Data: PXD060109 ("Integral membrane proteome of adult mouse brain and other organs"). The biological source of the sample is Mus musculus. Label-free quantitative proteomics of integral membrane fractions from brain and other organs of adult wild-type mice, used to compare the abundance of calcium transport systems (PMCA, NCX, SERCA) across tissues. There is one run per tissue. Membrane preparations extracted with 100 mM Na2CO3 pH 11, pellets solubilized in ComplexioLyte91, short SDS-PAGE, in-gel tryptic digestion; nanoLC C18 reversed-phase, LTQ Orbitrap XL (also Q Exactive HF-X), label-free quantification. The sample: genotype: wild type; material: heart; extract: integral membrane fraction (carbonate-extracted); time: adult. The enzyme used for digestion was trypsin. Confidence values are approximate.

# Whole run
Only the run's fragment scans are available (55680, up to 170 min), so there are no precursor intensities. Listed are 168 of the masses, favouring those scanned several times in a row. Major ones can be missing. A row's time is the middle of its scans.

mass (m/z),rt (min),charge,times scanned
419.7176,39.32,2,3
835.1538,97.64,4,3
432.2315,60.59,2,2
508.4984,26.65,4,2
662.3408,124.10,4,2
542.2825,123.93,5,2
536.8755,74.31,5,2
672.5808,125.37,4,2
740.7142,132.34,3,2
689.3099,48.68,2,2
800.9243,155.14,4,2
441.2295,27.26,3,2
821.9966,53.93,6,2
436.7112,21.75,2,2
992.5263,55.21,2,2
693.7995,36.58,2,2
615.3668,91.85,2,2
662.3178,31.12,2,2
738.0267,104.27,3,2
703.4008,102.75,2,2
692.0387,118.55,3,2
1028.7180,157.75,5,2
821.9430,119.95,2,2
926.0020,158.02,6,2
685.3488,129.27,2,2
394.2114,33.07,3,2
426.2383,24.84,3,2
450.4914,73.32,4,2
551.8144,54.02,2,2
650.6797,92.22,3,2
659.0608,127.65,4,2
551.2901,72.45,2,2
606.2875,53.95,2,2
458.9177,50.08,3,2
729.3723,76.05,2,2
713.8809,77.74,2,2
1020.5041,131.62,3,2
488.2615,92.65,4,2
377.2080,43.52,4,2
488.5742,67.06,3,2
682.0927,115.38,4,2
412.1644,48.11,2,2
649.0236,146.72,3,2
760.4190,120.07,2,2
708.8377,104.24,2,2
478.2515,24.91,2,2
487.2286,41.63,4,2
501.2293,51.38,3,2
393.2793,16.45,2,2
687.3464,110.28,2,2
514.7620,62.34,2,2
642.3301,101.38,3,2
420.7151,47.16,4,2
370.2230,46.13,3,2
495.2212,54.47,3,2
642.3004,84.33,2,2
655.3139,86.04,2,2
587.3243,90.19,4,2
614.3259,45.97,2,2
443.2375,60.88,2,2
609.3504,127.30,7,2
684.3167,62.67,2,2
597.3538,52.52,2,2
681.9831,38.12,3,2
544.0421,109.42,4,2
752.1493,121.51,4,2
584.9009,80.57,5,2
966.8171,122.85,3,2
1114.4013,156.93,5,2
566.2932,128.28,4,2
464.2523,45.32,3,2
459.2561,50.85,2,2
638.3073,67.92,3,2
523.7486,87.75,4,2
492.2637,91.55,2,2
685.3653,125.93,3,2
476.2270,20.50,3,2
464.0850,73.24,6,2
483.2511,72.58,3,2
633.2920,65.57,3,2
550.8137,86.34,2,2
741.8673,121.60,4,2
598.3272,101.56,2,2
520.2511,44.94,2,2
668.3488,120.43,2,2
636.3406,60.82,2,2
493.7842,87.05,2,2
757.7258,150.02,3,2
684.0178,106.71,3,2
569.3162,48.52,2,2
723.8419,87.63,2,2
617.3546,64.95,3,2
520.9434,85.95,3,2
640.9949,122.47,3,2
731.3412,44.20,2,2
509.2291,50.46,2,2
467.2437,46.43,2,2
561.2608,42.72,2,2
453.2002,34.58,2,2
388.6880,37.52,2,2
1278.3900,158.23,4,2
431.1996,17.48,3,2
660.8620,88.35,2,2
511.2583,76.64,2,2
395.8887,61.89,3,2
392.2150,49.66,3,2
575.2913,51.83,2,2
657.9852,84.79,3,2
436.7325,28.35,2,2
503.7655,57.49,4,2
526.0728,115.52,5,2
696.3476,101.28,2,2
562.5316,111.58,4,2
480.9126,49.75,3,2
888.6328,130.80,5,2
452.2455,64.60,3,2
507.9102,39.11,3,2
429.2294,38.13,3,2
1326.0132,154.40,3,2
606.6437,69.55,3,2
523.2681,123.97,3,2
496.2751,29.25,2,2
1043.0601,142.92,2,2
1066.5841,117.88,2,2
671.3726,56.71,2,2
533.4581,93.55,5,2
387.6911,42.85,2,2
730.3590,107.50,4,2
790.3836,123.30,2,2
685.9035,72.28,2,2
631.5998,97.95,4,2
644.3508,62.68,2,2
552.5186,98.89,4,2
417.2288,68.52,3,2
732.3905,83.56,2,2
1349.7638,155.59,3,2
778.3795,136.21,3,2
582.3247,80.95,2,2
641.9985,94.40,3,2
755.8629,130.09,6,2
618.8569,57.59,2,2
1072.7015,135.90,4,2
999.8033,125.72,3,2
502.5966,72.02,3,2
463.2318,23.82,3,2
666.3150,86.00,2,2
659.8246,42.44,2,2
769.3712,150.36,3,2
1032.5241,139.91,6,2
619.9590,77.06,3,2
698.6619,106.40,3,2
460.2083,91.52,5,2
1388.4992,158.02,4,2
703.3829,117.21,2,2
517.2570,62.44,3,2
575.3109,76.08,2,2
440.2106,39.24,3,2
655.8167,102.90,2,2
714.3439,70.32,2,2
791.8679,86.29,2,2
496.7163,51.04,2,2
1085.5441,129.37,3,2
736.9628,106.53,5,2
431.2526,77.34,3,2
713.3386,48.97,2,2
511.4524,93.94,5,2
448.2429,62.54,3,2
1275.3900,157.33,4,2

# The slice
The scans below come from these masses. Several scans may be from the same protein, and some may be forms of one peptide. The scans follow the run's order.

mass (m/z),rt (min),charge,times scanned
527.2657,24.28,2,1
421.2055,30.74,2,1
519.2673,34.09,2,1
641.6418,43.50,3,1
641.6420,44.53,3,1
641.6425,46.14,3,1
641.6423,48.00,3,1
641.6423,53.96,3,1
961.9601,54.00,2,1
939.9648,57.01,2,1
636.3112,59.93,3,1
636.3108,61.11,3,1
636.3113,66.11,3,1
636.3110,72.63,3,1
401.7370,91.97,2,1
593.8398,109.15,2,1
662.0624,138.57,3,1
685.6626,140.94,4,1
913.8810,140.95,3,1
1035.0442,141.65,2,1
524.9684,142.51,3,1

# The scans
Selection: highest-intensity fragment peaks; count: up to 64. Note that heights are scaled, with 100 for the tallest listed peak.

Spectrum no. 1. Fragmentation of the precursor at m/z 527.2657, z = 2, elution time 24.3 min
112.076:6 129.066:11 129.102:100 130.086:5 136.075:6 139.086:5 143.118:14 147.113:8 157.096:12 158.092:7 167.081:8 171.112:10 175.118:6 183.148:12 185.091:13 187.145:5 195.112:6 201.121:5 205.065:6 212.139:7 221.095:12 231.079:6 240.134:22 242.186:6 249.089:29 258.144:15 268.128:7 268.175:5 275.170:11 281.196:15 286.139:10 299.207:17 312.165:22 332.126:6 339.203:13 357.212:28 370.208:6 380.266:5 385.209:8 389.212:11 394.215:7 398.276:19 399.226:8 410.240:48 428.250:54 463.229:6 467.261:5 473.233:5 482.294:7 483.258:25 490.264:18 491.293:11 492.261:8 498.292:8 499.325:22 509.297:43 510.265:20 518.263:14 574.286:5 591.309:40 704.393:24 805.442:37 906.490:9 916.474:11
Sequence: M[+15.9949]TTLTTNQK
Reliability: 99%
Could also be: none found
Protein: NADH-ubiquinone oxidoreductase chain 5 (Mtnd5, P03921)
Annotation:
147.113,y1+
275.170,y2+
389.212,y3+
490.264,y4+
591.309,y5+
704.393,y6+
805.442,y7+
906.490,y8+
249.089,b2+
463.229,b4+
129.102,y1-H2O+
130.086,y1-NH3+
258.144,y2-NH3+
473.233,y4-NH3+
574.286,y5-NH3+
394.215,y7-H2O++
185.091,b2-CH4SO+
231.079,b2-H2O+
286.139,b3-CH4SO+
332.126,b3-H2O+
399.226,b4-CH4SO+
221.095,a2+
518.263,precursor-H2O++

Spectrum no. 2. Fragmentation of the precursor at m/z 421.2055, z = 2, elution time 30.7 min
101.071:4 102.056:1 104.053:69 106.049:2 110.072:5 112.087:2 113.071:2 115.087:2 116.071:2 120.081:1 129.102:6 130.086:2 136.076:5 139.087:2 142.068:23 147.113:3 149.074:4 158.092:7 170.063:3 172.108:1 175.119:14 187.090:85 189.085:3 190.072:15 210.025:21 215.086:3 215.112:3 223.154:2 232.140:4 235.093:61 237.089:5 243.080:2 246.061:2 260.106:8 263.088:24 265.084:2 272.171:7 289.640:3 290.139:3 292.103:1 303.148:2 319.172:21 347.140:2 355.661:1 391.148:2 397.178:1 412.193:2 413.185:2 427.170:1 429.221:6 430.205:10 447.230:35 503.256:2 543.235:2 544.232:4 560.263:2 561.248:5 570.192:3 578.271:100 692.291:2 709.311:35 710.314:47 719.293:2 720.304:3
Sequence: unassigned

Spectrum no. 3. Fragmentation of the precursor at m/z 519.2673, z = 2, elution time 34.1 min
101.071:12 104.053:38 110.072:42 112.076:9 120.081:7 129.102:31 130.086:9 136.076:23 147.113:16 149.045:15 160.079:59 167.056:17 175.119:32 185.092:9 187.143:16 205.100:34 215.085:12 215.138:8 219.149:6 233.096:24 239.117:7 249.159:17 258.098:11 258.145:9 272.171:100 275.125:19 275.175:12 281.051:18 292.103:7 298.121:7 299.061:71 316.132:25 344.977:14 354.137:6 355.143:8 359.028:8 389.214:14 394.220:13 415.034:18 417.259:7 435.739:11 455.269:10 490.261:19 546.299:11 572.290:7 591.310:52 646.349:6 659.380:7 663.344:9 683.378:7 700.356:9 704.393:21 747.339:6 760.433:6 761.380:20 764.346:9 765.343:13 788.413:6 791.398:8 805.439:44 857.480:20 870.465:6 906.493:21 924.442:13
Against scan 1, this peptide measures about 16.00 Da lighter. The peaks in common include that scan's y1+, y2+, y3+, y4+, y5+, y6+, y7+ and y8+. Shifted by that mass: scan 1's b2+ to 233.096.
Sequence: MTTLTTNQK
Reliability: 99%
Could also be: none found
Protein: NADH-ubiquinone oxidoreductase chain 5 (Mtnd5, P03921)
Annotation:
147.113,y1+
275.175,y2+
389.214,y3+
490.261,y4+
591.310,y5+
704.393,y6+
805.439,y7+
906.493,y8+
233.096,b2+
129.102,y1-H2O+
130.086,y1-NH3+
258.145,y2-NH3+
788.413,y7-NH3+
394.220,y7-H2O++
215.085,b2-H2O+
316.132,b3-H2O+
205.100,a2+
101.071,Q immonium
104.053,M immonium

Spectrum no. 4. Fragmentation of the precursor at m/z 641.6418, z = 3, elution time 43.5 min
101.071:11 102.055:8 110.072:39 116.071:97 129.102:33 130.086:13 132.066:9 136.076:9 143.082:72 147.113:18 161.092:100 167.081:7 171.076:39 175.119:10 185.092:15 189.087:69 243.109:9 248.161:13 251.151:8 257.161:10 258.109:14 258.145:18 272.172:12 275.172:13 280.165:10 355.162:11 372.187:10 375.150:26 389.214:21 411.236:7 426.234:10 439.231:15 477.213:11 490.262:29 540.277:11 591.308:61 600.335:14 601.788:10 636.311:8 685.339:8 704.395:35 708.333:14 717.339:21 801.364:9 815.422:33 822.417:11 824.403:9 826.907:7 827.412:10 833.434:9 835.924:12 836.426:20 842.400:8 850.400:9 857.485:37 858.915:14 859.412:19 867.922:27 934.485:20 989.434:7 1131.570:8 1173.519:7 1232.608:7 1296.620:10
Compared with scan 1, this peptide measures about 869.39 Da heavier. Recurring here: scan 1's y1+, y2+, y3+, y4+, y5+ and y6+.
Sequence: STSTLHTNM[+15.9949]TT[+27.9949]LTTNQK
Reliability: 85%
Could also be: none found
Protein: NADH-ubiquinone oxidoreductase chain 5 (Mtnd5, P03921)
Annotation:
147.113,y1+
275.172,y2+
389.214,y3+
490.262,y4+
591.308,y5+
704.395,y6+
833.434,y7+
934.485,y8+
1296.620,y11+
824.403,y14++
867.922,y15++
189.087,b2+
842.400,b8+
989.434,b9+
717.339,b13++
129.102,y1-H2O+
130.086,y1-NH3+
257.161,y2-H2O+
258.145,y2-NH3+
372.187,y3-NH3+
815.422,y7-H2O+
1131.570,y10-CH4SO+
1232.608,y11-CH4SO+
835.924,y15-CH4SO++
858.915,y15-H2O++
859.412,y15-NH3++
171.076,b2-H2O+
258.109,b3-H2O+
708.333,b13-H2O++
161.092,a2+
243.109,int(NQ)
251.151,int(LH)
439.231,int(STLH)
101.071,Q immonium
110.072,H immonium
836.426,y15-CH4SO++ M+1

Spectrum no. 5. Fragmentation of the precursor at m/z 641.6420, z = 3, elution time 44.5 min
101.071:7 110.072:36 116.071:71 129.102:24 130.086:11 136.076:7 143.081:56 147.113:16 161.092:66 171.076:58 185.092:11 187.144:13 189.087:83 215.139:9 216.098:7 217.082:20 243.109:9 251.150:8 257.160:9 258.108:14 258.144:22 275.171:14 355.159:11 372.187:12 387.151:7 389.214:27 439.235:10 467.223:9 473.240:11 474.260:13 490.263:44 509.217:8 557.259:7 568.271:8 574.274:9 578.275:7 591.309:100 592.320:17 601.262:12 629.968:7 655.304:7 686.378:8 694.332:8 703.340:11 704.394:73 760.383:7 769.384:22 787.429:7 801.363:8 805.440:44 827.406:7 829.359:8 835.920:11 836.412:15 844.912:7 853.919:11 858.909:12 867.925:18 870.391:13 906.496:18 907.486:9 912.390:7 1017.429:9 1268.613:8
The same precursor as scan 4. A modification may sit on another residue here, which would move the fragments between the two sites. Recurring here: that scan's b2+, y1+, y2+, y3+, y4+, y5+, y6+ and y15++.
Sequence: STST[+27.9949]LHTNM[+15.9949]TTLTTNQK
Reliability: 75%
Could also be: STS[+27.9949]TLHTNM[+15.9949]TTLTTNQK [10%]
Protein: NADH-ubiquinone oxidoreductase chain 5 (Mtnd5, P03921)
Annotation, taking the likeliest candidate:
147.113,y1+
275.171,y2+
389.214,y3+
490.263,y4+
591.309,y5+
704.394,y6+
805.440,y7+
906.496,y8+
1268.613,y11+
703.340,y12++
867.925,y15++
189.087,b2+
655.304,b6+
870.391,b8+
1017.429,b9+
509.217,b9++
129.102,y1-H2O+
130.086,y1-NH3+
257.160,y2-H2O+
258.144,y2-NH3+
372.187,y3-NH3+
686.378,y6-H2O+
787.429,y7-H2O+
694.332,y12-H2O++
835.920,y15-CH4SO++
858.909,y15-H2O++
171.076,b2-H2O+
258.108,b3-H2O+
387.151,b4-H2O+
601.262,b11-H2O++
161.092,a2+
187.144,int(TL-CO)
215.139,int(TL)
216.098,int(TN)
217.082,int(ST[+27.9949])
243.109,int(NQ)
251.150,int(LH)
467.223,int(ST[+27.9949]LH)
101.071,Q immonium
110.072,H immonium

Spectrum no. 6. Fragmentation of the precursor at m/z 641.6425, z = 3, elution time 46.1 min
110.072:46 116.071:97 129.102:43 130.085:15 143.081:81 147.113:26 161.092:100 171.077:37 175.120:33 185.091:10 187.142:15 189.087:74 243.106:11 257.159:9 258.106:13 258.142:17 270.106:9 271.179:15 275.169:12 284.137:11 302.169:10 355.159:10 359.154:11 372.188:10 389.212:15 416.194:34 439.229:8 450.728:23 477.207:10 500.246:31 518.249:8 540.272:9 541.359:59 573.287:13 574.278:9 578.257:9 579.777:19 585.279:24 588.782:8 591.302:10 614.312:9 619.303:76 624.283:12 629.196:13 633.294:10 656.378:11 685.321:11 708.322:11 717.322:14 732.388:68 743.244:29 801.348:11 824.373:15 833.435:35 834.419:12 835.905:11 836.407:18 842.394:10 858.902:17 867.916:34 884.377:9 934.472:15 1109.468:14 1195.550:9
Same precursor as scan 4, but 3 min later. A modification may sit on another residue here, which would move the fragments between the two sites. Recurring here: scan 4's b2+, b8+, y1+, y2+, y3+, y7+, y8+ and y15++.
Sequence: STSTLHTNM[+15.9949]TTLTT[+27.9949]NQK
Reliability: 80%
Could also be: STSTLHTNM[+15.9949]TTLT[+27.9949]TNQK [10%]
Protein: NADH-ubiquinone oxidoreductase chain 5 (Mtnd5, P03921)
Annotation, taking the likeliest candidate:
147.113,y1+
275.169,y2+
389.212,y3+
518.249,y4+
619.303,y5+
732.388,y6+
833.435,y7+
934.472,y8+
1195.550,y10+
717.322,y12++
867.916,y15++
189.087,b2+
842.394,b8+
129.102,y1-H2O+
130.085,y1-NH3+
257.159,y2-H2O+
258.142,y2-NH3+
372.188,y3-NH3+
500.246,y4-H2O+
708.322,y12-H2O++
858.902,y15-H2O++
171.077,b2-H2O+
258.106,b3-H2O+
359.154,b4-H2O+
824.373,b8-H2O+
161.092,a2+
243.106,int(NQ)
302.169,int(STL)
439.229,int(STLH)
110.072,H immonium

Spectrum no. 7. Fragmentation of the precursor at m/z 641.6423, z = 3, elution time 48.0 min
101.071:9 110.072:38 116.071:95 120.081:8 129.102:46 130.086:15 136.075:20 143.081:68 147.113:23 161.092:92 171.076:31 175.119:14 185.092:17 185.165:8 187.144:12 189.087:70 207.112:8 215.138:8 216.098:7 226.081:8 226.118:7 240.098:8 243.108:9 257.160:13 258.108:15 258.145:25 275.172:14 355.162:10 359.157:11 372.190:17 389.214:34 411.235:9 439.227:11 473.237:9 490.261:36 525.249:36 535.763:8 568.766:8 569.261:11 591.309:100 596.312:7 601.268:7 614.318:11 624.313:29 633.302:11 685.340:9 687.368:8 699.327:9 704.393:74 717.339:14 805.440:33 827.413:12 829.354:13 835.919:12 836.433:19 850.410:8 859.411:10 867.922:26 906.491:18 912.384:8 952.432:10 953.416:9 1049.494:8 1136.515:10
Same precursor as scan 4, but 5 min later. A modification may sit on another residue here, which would move the fragments between the two sites. Recurring here: scan 4's b13++, y1+, y2+, y3+, y4+, y5+, y6+ and y15++.
Sequence: STSTLHT[+27.9949]NM[+15.9949]TTLTTNQK
Reliability: 80%
Could also be: none found
Protein: NADH-ubiquinone oxidoreductase chain 5 (Mtnd5, P03921), if the peptide is right
Annotation:
147.113,y1+
275.172,y2+
389.214,y3+
490.261,y4+
591.309,y5+
704.393,y6+
805.440,y7+
906.491,y8+
867.922,y15++
189.087,b2+
717.339,b13++
129.102,y1-H2O+
130.086,y1-NH3+
257.160,y2-H2O+
258.145,y2-NH3+
372.190,y3-NH3+
473.237,y4-NH3+
687.368,y6-NH3+
835.919,y15-CH4SO++
859.411,y15-NH3++
171.076,b2-H2O+
258.108,b3-H2O+
359.157,b4-H2O+
161.092,a2+
187.144,int(TL-CO)
215.138,int(TL)
216.098,int(TN)
243.108,int(NQ)
439.227,int(STLH)
101.071,Q immonium
110.072,H immonium

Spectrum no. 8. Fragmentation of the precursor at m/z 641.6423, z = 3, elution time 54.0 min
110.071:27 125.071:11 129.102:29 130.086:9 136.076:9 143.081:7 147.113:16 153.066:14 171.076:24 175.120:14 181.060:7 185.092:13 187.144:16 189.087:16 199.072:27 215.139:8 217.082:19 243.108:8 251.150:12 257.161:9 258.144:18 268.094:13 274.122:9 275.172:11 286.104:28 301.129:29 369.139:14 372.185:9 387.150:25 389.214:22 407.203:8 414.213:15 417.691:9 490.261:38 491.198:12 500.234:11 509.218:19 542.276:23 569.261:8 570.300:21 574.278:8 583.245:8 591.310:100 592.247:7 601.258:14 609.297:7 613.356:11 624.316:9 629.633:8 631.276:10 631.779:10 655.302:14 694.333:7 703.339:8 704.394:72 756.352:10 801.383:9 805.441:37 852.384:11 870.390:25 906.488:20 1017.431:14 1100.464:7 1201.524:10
The same precursor as scan 4, but 10 min later. A modification may sit on another residue here, which would move the fragments between the two sites. Recurring here: that scan's y1+, y2+, y3+, y4+, y5+ and y6+.
Sequence: [+27.9949]-STSTLHTNM[+15.9949]TTLTTNQK
Reliability: 55%
Could also be: S[+27.9949]TSTLHTNM[+15.9949]TTLTTNQK [15%]; STS[+27.9949]TLHTNM[+15.9949]TTLTTNQK [10%]; ST[+27.9949]STLHTNM[+15.9949]TTLTTNQK [10%]
Protein: NADH-ubiquinone oxidoreductase chain 5 (Mtnd5, P03921)
Annotation, taking the likeliest candidate:
147.113,y1+
275.172,y2+
389.214,y3+
490.261,y4+
591.310,y5+
704.394,y6+
805.441,y7+
906.488,y8+
703.339,y12++
217.082,b2+
655.302,b6+
756.352,b7+
870.390,b8+
1017.431,b9+
509.218,b9++
129.102,y1-H2O+
130.086,y1-NH3+
257.161,y2-H2O+
258.144,y2-NH3+
372.185,y3-NH3+
574.278,y5-NH3+
694.333,y12-H2O++
199.072,b2-H2O+
286.104,b3-H2O+
387.150,b4-H2O+
500.234,b5-H2O+
852.384,b8-H2O+
1100.464,b10-H2O+
1201.524,b11-H2O+
601.258,b11-H2O++
189.087,a2+
187.144,int(TL-CO)
215.139,int(TL)
243.108,int(NQ)
251.150,int(LH)
110.071,H immonium

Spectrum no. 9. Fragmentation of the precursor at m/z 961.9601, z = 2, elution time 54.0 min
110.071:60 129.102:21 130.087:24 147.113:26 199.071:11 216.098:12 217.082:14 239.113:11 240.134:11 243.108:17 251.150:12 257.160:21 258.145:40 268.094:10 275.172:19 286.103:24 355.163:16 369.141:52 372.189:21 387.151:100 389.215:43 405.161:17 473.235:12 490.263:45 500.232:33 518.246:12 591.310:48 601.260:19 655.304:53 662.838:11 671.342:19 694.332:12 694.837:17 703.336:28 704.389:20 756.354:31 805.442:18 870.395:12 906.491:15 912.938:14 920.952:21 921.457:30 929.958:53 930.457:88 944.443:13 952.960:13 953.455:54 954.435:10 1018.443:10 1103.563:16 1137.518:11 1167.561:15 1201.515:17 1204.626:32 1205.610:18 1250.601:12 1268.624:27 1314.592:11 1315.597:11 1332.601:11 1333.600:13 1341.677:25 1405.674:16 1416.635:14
The same neutral mass as scan 4, in a different charge state, but 11 min later. A modification may sit on another residue here, which would move the fragments between the two sites. Recurring here: scan 4's y1+, y2+, y3+, y4+, y5+ and y6+.
Sequence: [+27.9949]-STSTLHTNM[+15.9949]TTLTTNQK
Reliability: 65%
Could also be: S[+27.9949]TSTLHTNM[+15.9949]TTLTTNQK [15%]; ST[+27.9949]STLHTNM[+15.9949]TTLTTNQK [10%]
Protein: NADH-ubiquinone oxidoreductase chain 5 (Mtnd5, P03921)
Annotation, taking the likeliest candidate:
147.113,y1+
275.172,y2+
389.215,y3+
490.263,y4+
591.310,y5+
704.389,y6+
805.442,y7+
906.491,y8+
1167.561,y10+
1268.624,y11+
1405.674,y12+
703.336,y12++
217.082,b2+
405.161,b4+
518.246,b5+
655.304,b6+
756.354,b7+
870.395,b8+
1332.601,b12+
129.102,y1-H2O+
130.087,y1-NH3+
257.160,y2-H2O+
258.145,y2-NH3+
372.189,y3-NH3+
473.235,y4-NH3+
1103.563,y10-CH4SO+
1250.601,y11-H2O+
1341.677,y12-CH4SO+
671.342,y12-CH4SO++
694.332,y12-H2O++
199.071,b2-H2O+
286.103,b3-H2O+
387.151,b4-H2O+
500.232,b5-H2O+
1201.515,b11-H2O+
601.260,b11-H2O++
1314.592,b12-H2O+
1416.635,b13-NH3+
929.958,precursor-CH4SO++
952.960,precursor-H2O++
953.455,precursor-NH3++
216.098,int(TN)
239.113,int(HT)
243.108,int(NQ)
251.150,int(LH)
110.071,H immonium
694.837,y12-H2O++ M+1
930.457,precursor-CH4SO++ M+1
1315.597,b12-H2O+ M+1
1333.600,b12+ M+1

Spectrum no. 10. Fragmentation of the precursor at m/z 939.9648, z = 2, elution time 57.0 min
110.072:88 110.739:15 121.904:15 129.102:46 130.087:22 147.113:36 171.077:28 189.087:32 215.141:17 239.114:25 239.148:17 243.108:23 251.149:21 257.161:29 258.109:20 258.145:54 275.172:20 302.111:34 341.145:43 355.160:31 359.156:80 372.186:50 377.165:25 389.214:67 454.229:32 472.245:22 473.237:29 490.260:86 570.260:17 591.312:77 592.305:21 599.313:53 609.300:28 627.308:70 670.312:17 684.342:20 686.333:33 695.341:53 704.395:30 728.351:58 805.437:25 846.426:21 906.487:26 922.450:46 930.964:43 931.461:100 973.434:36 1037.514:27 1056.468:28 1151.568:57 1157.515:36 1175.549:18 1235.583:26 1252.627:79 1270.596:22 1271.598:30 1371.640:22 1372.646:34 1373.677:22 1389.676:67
Against scan 3, the neutral mass is about 841.39 Da heavier. Recurring here: scan 3's y1+, y2+, y3+, y5+, y6+, y7+ and y8+.
Sequence: STSTLHTNMTTLTTNQK
Reliability: 99%
Could also be: none found
Protein: NADH-ubiquinone oxidoreductase chain 5 (Mtnd5, P03921)
Annotation:
147.113,y1+
275.172,y2+
389.214,y3+
591.312,y5+
704.395,y6+
805.437,y7+
906.487,y8+
1037.514,y9+
1151.568,y10+
1252.627,y11+
189.087,b2+
377.165,b4+
490.260,b5+
627.308,b6+
728.351,b7+
973.434,b9+
1175.549,b11+
1389.676,b13+
695.341,b13++
129.102,y1-H2O+
130.087,y1-NH3+
257.161,y2-H2O+
258.145,y2-NH3+
372.186,y3-NH3+
473.237,y4-NH3+
1235.583,y11-NH3+
171.077,b2-H2O+
258.109,b3-H2O+
359.156,b4-H2O+
472.245,b5-H2O+
609.300,b6-H2O+
1056.468,b10-H2O+
1157.515,b11-H2O+
1270.596,b12-H2O+
1271.598,b12-NH3+
1371.640,b13-H2O+
1372.646,b13-NH3+
686.333,b13-H2O++
599.313,a6+
930.964,precursor-H2O++
931.461,precursor-NH3++
215.141,int(TL)
239.114,int(HT)
243.108,int(NQ)
251.149,int(LH)
110.072,H immonium

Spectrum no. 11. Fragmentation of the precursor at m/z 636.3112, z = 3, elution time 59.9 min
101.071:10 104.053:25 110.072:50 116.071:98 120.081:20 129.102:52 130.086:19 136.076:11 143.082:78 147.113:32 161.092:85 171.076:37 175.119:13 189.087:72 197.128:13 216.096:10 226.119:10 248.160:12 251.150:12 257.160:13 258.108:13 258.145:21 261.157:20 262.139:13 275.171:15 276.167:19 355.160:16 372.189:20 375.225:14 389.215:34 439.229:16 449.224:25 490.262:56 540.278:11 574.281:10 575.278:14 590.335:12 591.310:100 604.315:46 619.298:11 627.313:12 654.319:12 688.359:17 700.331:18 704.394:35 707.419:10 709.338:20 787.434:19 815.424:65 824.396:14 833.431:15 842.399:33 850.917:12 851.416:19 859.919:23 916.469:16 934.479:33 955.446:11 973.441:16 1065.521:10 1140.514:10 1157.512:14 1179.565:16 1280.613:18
Relative to scan 4, this peptide measures about 15.99 Da lighter. Shared peaks include scan 4's y1+, y2+, y3+, y4+, y5+, y6+, y7+ and y8+. Shifted by that mass, divided by the ion's charge: scan 4's b9+ to 973.441, b13++ to 709.338, y11+ to 1280.613, y15++ to 859.919.
Sequence: STSTLHTNMTT[+27.9949]LTTNQK
Reliability: 85%
Could also be: STSTLHTNMT[+27.9949]TLTTNQK [5%]
Protein: NADH-ubiquinone oxidoreductase chain 5 (Mtnd5, P03921)
Annotation, taking the likeliest candidate:
147.113,y1+
275.171,y2+
389.215,y3+
490.262,y4+
591.310,y5+
704.394,y6+
833.431,y7+
934.479,y8+
1065.521,y9+
1179.565,y10+
1280.613,y11+
859.919,y15++
189.087,b2+
627.313,b6+
842.399,b8+
973.441,b9+
709.338,b13++
129.102,y1-H2O+
130.086,y1-NH3+
257.160,y2-H2O+
258.145,y2-NH3+
372.189,y3-NH3+
574.281,y5-NH3+
815.424,y7-H2O+
916.469,y8-H2O+
850.917,y15-H2O++
851.416,y15-NH3++
171.076,b2-H2O+
258.108,b3-H2O+
824.396,b8-H2O+
700.331,b13-H2O++
161.092,a2+
216.096,int(TN)
251.150,int(LH)
439.229,int(STLH)
101.071,Q immonium
104.053,M immonium
110.072,H immonium

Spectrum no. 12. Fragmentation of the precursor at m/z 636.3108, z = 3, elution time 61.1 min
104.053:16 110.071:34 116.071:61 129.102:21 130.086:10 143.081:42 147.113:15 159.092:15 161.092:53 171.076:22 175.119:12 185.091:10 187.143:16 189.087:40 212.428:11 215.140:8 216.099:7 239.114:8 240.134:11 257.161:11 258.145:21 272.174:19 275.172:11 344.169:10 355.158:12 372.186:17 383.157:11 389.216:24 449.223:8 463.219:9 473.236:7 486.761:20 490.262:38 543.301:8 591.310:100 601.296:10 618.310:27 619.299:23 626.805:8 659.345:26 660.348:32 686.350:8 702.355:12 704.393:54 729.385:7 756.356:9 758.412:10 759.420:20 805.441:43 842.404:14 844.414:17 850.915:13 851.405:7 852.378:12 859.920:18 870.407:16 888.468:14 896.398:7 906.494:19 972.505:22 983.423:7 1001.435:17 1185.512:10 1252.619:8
The same precursor as scan 11. A modification may sit on another residue here, which would move the fragments between the two sites. Recurring here: that scan's b2+, y1+, y2+, y3+, y4+, y5+, y6+ and y15++.
Sequence: STS[+27.9949]TLHTNMTTLTTNQK
Reliability: 55%
Could also be: STST[+27.9949]LHTNMTTLTTNQK [30%]
Protein: NADH-ubiquinone oxidoreductase chain 5 (Mtnd5, P03921)
Annotation, taking the likeliest candidate:
147.113,y1+
275.172,y2+
389.216,y3+
490.262,y4+
591.310,y5+
704.393,y6+
805.441,y7+
906.494,y8+
1252.619,y11+
859.920,y15++
189.087,b2+
756.356,b7+
1001.435,b9+
129.102,y1-H2O+
130.086,y1-NH3+
257.161,y2-H2O+
258.145,y2-NH3+
372.186,y3-NH3+
473.236,y4-NH3+
850.915,y15-H2O++
851.405,y15-NH3++
171.076,b2-H2O+
852.378,b8-H2O+
983.423,b9-H2O+
1185.512,b11-H2O+
161.092,a2+
187.143,int(TL-CO)
215.140,int(TL)
216.099,int(TN)
239.114,int(HT)
104.053,M immonium
110.071,H immonium

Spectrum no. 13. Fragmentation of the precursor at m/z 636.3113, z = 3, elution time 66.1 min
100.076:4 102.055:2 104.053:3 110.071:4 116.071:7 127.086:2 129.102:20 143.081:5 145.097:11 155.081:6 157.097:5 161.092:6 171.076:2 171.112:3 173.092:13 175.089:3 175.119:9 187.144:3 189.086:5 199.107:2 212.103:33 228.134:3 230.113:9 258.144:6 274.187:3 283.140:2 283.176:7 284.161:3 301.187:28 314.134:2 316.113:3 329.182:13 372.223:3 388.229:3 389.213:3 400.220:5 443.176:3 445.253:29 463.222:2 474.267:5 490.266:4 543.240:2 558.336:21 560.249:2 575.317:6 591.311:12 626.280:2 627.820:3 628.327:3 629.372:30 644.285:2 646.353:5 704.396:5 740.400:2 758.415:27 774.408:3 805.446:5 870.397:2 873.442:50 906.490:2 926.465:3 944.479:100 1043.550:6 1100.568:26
Sequence: STS[+27.9949]TLHTNMTTLTTNQK
Reliability: 20%
Could also be: STST[+27.9949]LHTNMTTLTTNQK [10%]; STSTLHT[+27.9949]NMTTLTTNQK [10%]
Protein: NADH-ubiquinone oxidoreductase chain 5 (Mtnd5, P03921), if the peptide is right
Annotation, taking the likeliest candidate:
389.213,y3+
490.266,y4+
591.311,y5+
704.396,y6+
805.446,y7+
906.490,y8+
189.086,b2+
870.397,b8+
129.102,y1-H2O+
258.144,y2-NH3+
171.076,b2-H2O+
543.240,b10-NH3++
161.092,a2+
104.053,M immonium
110.071,H immonium

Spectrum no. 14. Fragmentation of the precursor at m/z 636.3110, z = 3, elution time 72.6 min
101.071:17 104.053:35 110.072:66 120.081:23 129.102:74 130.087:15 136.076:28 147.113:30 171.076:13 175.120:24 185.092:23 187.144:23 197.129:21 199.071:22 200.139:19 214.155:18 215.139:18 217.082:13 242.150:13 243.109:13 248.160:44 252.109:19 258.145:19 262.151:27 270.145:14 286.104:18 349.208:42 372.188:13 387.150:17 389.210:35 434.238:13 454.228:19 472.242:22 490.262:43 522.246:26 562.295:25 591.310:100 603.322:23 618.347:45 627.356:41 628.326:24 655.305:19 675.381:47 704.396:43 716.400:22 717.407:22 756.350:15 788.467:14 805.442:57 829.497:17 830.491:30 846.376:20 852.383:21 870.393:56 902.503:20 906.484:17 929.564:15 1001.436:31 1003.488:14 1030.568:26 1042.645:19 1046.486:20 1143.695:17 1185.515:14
The same precursor as scan 11, but 13 min later. A modification may sit on another residue here, which would move the fragments between the two sites. Shared peaks include scan 11's y1+, y4+, y5+ and y6+.
Sequence: [+27.9949]-STSTLHTNMTTLTTNQK
Reliability: 55%
Could also be: S[+27.9949]TSTLHTNMTTLTTNQK [20%]; ST[+27.9949]STLHTNMTTLTTNQK [10%]
Protein: NADH-ubiquinone oxidoreductase chain 5 (Mtnd5, P03921)
Annotation, taking the likeliest candidate:
147.113,y1+
490.262,y4+
591.310,y5+
704.396,y6+
805.442,y7+
906.484,y8+
217.082,b2+
655.305,b6+
756.350,b7+
870.393,b8+
1001.436,b9+
129.102,y1-H2O+
130.087,y1-NH3+
258.145,y2-NH3+
372.188,y3-NH3+
199.071,b2-H2O+
286.104,b3-H2O+
387.150,b4-H2O+
852.383,b8-H2O+
1185.515,b11-H2O+
187.144,int(TL-CO)
197.129,int(TL-H2O)
215.139,int(TL)
243.109,int(NQ)
101.071,Q immonium
104.053,M immonium
110.072,H immonium

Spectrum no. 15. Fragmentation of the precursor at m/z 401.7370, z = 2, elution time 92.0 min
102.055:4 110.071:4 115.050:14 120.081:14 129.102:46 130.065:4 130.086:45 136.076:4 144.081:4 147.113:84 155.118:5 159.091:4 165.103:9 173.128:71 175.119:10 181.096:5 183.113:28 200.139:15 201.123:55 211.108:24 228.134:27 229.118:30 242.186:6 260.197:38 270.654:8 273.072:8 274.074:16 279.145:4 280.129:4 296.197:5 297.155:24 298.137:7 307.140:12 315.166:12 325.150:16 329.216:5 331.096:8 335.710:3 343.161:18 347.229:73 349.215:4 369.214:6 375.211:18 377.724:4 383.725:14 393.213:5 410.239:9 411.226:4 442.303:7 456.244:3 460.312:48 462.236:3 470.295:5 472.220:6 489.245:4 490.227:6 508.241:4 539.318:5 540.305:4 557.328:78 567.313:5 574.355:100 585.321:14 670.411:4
Sequence: [+27.9949]-SLNLSLK
Reliability: 80%
Could also be: S[+27.9949]LNLSLK [10%]
Protein: NADH-ubiquinone oxidoreductase chain 5 (Mtnd5, P03921)
Annotation, taking the likeliest candidate:
147.113,y1+
260.197,y2+
347.229,y3+
460.312,y4+
574.355,y5+
229.118,b2+
343.161,b3+
456.244,b4+
129.102,y1-H2O+
130.086,y1-NH3+
242.186,y2-H2O+
329.216,y3-H2O+
442.303,y4-H2O+
557.328,y5-NH3+
670.411,y6-NH3+
335.710,y6-NH3++
211.108,b2-H2O+
325.150,b3-H2O+
201.123,a2+
315.166,a3+
200.139,int(LN-CO)
228.134,int(LN)

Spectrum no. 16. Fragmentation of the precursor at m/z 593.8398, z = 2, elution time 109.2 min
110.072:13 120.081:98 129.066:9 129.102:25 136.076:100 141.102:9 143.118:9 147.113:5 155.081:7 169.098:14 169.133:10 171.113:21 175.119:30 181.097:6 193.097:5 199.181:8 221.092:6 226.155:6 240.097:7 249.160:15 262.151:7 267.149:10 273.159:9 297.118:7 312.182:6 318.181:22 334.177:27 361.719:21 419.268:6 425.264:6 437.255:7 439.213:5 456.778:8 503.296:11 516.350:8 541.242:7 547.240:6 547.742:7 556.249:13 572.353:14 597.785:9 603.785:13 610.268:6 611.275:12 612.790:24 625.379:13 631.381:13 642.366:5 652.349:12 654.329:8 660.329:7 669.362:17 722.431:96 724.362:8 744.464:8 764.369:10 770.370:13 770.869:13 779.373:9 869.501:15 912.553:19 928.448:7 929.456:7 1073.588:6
Sequence: LGFFPSIIHR
Reliability: 99%
Could also be: none found
Protein: NADH-ubiquinone oxidoreductase chain 5 (Mtnd5, P03921)
Annotation:
175.119,y1+
312.182,y2+
425.264,y3+
625.379,y5+
722.431,y6+
361.719,y6++
869.501,y7+
1073.588,y9+
171.113,b2+
318.181,b3+
143.118,a2+
110.072,H immonium
120.081,F immonium

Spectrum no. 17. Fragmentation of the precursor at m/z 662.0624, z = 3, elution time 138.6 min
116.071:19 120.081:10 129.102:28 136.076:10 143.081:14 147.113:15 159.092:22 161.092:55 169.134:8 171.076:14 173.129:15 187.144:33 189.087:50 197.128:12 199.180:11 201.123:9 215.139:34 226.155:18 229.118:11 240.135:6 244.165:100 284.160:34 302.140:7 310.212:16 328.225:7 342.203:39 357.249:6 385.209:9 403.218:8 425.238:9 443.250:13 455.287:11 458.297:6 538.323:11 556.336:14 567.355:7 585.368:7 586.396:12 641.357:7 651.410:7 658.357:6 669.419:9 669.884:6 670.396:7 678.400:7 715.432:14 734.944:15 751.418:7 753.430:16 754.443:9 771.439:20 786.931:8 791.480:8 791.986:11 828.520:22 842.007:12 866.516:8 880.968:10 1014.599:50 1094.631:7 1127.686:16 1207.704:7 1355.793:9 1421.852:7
Sequence: TSLTLLDLIWLEKTIPK
Reliability: 99%
Could also be: none found
Protein: NADH-ubiquinone oxidoreductase chain 5 (Mtnd5, P03921)
Annotation:
147.113,y1+
244.165,y2+
357.249,y3+
458.297,y4+
586.396,y5+
715.432,y6+
828.520,y7+
1014.599,y8+
1127.686,y9+
1355.793,y11+
678.400,y11++
734.944,y12++
791.480,y13++
842.007,y14++
189.087,b2+
403.218,b4+
129.102,y1-H2O+
226.155,y2-H2O+
669.884,y11-NH3++
171.076,b2-H2O+
284.160,b3-H2O+
385.209,b4-H2O+
161.092,a2+
173.129,int(SL-CO)
187.144,int(LT-CO)
197.128,int(LT-H2O)
201.123,int(SL)
215.139,int(LT)
229.118,int(LD)
310.212,int(LTL-H2O)
328.225,int(LTL)
342.203,int(LLD)
443.250,int(TLLD)
455.287,int(LLDL)
159.092,W immonium
791.986,y13++ M+1

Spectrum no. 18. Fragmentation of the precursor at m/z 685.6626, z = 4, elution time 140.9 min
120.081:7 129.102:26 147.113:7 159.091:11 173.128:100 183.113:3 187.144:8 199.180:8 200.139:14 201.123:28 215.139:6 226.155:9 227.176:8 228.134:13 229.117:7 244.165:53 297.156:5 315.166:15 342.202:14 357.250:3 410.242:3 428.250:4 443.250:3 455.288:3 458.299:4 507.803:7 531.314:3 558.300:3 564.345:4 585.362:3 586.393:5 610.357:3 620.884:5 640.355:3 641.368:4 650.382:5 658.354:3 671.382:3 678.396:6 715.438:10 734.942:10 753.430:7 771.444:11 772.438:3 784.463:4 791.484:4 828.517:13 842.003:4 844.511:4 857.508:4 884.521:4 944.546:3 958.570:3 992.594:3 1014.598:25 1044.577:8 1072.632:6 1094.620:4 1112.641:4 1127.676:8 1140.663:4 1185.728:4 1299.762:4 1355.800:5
Relative to scan 17, this peptide measures about 755.46 Da heavier. The peaks in common include that scan's y7+, y8+, y9+, y11+, y11++, y12++, y13++ and y14++. Shifted by that mass: scan 17's b2+ to 944.546 (b9+ here).
Sequence: SLNLSLKTSLTLLDLIWLEKTIPK
Reliability: 99%
Could also be: none found
Protein: NADH-ubiquinone oxidoreductase chain 5 (Mtnd5, P03921)
Annotation:
147.113,y1+
244.165,y2+
357.250,y3+
458.299,y4+
586.393,y5+
715.438,y6+
828.517,y7+
1014.598,y8+
507.803,y8++
1127.676,y9+
564.345,y9++
620.884,y10++
1355.800,y11+
678.396,y11++
734.942,y12++
791.484,y13++
842.003,y14++
992.594,y17++
201.123,b2+
315.166,b3+
428.250,b4+
857.508,b8+
944.546,b9+
129.102,y1-H2O+
226.155,y2-H2O+
183.113,b2-H2O+
297.156,b3-H2O+
410.242,b4-H2O+
610.357,b6-H2O+
1140.663,b11-H2O+
173.128,a2+
187.144,int(LT-CO)
199.180,int(LL-CO)
200.139,int(LN-CO)
215.139,int(LT)
227.176,int(LL)
228.134,int(LN)
229.117,int(LD)
342.202,int(LLD)
443.250,int(TLLD)
455.288,int(LLDL)
159.091,W immonium

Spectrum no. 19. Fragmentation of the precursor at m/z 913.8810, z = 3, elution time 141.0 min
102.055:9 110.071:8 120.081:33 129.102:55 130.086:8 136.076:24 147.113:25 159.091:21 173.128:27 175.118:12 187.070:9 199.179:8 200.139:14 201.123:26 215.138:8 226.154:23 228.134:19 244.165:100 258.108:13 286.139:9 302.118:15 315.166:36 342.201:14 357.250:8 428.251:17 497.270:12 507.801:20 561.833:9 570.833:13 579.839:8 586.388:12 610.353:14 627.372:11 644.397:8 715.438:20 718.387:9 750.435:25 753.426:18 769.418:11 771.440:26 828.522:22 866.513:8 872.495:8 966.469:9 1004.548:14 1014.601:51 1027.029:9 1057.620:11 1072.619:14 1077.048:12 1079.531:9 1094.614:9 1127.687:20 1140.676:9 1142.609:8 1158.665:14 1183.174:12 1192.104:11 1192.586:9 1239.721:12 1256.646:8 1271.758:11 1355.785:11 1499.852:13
Same neutral mass as scan 18, in a different charge state and at about the same time. Recurring here: that scan's y3+, y5+, y6+, y7+, y8+, y8++, y9+ and y11+.
Sequence: SLNLSLKTSLTLLDLIWLEKTIPK
Reliability: 99%
Could also be: none found
Protein: NADH-ubiquinone oxidoreductase chain 5 (Mtnd5, P03921)
Annotation:
147.113,y1+
244.165,y2+
357.250,y3+
586.388,y5+
715.438,y6+
828.522,y7+
1014.601,y8+
507.801,y8++
1127.687,y9+
1355.785,y11+
201.123,b2+
315.166,b3+
428.251,b4+
1057.620,b10+
1158.665,b11+
579.839,b11++
1271.758,b12+
1499.852,b14+
750.435,b14++
129.102,y1-H2O+
130.086,y1-NH3+
226.154,y2-H2O+
497.270,b5-H2O+
610.353,b6-H2O+
1140.676,b11-H2O+
570.833,b11-H2O++
627.372,b12-H2O++
1183.174,b21-H2O++
1239.721,b22-H2O++
173.128,a2+
200.139,int(LN-CO)
215.138,int(LT)
228.134,int(LN)
342.201,int(LLD)
102.055,E immonium
159.091,W immonium

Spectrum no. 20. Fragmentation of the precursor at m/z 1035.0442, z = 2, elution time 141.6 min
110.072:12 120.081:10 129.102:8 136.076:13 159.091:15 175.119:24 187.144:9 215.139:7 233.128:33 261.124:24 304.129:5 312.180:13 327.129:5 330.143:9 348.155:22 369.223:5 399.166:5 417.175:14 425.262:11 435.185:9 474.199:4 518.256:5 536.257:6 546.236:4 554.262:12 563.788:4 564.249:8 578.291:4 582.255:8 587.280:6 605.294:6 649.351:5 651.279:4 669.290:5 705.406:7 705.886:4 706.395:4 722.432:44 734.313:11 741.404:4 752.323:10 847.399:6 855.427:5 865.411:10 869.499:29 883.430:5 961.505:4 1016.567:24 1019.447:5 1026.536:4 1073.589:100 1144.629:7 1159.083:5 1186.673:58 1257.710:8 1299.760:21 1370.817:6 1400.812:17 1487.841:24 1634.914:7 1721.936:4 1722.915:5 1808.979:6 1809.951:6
Against scan 16, the neutral mass is about 882.41 Da heavier. Recurring here: scan 16's y1+, y2+, y3+, y6+, y7+ and y9+.
Sequence: PYSSFSTLLGFFPSIIHR
Reliability: 99%
Could also be: none found
Protein: NADH-ubiquinone oxidoreductase chain 5 (Mtnd5, P03921)
Annotation:
175.119,y1+
312.180,y2+
425.262,y3+
722.432,y6+
869.499,y7+
1016.567,y8+
1073.589,y9+
1186.673,y10+
1299.760,y11+
1400.812,y12+
1487.841,y13+
1634.914,y14+
1721.936,y15+
1808.979,y16+
261.124,b2+
348.155,b3+
435.185,b4+
582.255,b5+
669.290,b6+
705.406,y6-NH3+
330.143,b3-H2O+
417.175,b4-H2O+
564.249,b5-H2O+
651.279,b6-H2O+
752.323,b7-H2O+
865.411,b8-H2O+
233.128,a2+
554.262,a5+
1026.536,precursor-NH3++
187.144,int(TL-CO)
215.139,int(TL)
110.072,H immonium
120.081,F immonium
136.076,Y immonium

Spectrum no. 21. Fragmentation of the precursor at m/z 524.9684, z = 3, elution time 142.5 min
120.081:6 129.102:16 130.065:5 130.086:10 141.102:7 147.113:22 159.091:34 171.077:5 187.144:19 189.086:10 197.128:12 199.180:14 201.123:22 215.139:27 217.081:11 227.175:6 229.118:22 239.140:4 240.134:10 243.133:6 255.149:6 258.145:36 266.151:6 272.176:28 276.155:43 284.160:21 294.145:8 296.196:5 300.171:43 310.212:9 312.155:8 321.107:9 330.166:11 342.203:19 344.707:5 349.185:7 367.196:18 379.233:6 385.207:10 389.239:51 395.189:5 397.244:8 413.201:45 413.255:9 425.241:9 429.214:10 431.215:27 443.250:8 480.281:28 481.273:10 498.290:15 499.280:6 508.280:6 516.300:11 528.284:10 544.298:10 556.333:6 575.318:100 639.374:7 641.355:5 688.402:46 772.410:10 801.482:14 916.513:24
Sequence: [+27.9949]-TSLTLLDLIWLEK
Reliability: 35%
Could also be: TS[+27.9949]LTLLDLIWLEK [25%]; TSLT[+27.9949]LLDLIWLEK [15%]; T[+27.9949]SLTLLDLIWLEK [15%]
Protein: NADH-ubiquinone oxidoreductase chain 5 (Mtnd5, P03921)
Annotation, taking the likeliest candidate:
147.113,y1+
276.155,y2+
389.239,y3+
575.318,y4+
688.402,y5+
344.707,y5++
801.482,y6+
916.513,y7+
217.081,b2+
330.166,b3+
431.215,b4+
544.298,b5+
772.410,b7+
129.102,y1-H2O+
130.086,y1-NH3+
258.145,y2-H2O+
312.155,b3-H2O+
413.201,b4-H2O+
639.374,b6-H2O+
189.086,a2+
516.300,a5+
187.144,int(LT-CO)
197.128,int(LT-H2O)
199.180,int(LL-CO)
201.123,int(SL)
215.139,int(LT)
227.175,int(LL)
229.118,int(LD)
243.133,int(LE)
272.176,int(IW-CO)
300.171,int(IW)
342.203,int(LLD)
413.255,int(LIW)
429.214,int(WLE)
443.250,int(TLLD)
528.284,int(DLIW)
159.091,W immonium

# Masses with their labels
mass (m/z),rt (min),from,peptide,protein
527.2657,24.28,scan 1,M[+15.9949]TTLTTNQK,Mtnd5
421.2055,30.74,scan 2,unlabelled,-
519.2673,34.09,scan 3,MTTLTTNQK,Mtnd5
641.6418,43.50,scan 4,STSTLHTNM[+15.9949]TT[+27.9949]LTTNQK,Mtnd5
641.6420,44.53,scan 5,STST[+27.9949]LHTNM[+15.9949]TTLTTNQK (site uncertain),Mtnd5
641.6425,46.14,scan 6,STSTLHTNM[+15.9949]TTLTT[+27.9949]NQK (site uncertain),Mtnd5
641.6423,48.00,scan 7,STSTLHT[+27.9949]NM[+15.9949]TTLTTNQK (uncertain),"Mtnd5, if the peptide is right"
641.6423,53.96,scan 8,[+27.9949]-STSTLHTNM[+15.9949]TTLTTNQK (site uncertain),Mtnd5
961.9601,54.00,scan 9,[+27.9949]-STSTLHTNM[+15.9949]TTLTTNQK (site uncertain),Mtnd5
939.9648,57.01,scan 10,STSTLHTNMTTLTTNQK,Mtnd5
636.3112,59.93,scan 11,STSTLHTNMTT[+27.9949]LTTNQK (site uncertain),Mtnd5
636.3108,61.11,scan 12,STS[+27.9949]TLHTNMTTLTTNQK (site uncertain),Mtnd5
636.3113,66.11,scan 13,STS[+27.9949]TLHTNMTTLTTNQK (only a guess),"Mtnd5, if the peptide is right"
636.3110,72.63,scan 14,[+27.9949]-STSTLHTNMTTLTTNQK (site uncertain),Mtnd5
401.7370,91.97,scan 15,[+27.9949]-SLNLSLK (site uncertain),Mtnd5
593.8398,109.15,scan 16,LGFFPSIIHR,Mtnd5
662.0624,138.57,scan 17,TSLTLLDLIWLEKTIPK,Mtnd5
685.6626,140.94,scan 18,SLNLSLKTSLTLLDLIWLEKTIPK,Mtnd5
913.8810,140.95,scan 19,SLNLSLKTSLTLLDLIWLEKTIPK,Mtnd5
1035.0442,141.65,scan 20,PYSSFSTLLGFFPSIIHR,Mtnd5
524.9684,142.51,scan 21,[+27.9949]-TSLTLLDLIWLEK (site uncertain),Mtnd5

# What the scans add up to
- Scans 1, 3, 4, 5, 6, 8, 9, 10, 11, 12, 14, 15, 16, 17, 18, 19, 20 and 21: 8 peptides of NADH-ubiquinone oxidoreductase chain 5 (Mtnd5, P03921). These scans cover residues 518-535 and 541-581 of its 607 residues. Scans 7 and 13 may belong here too.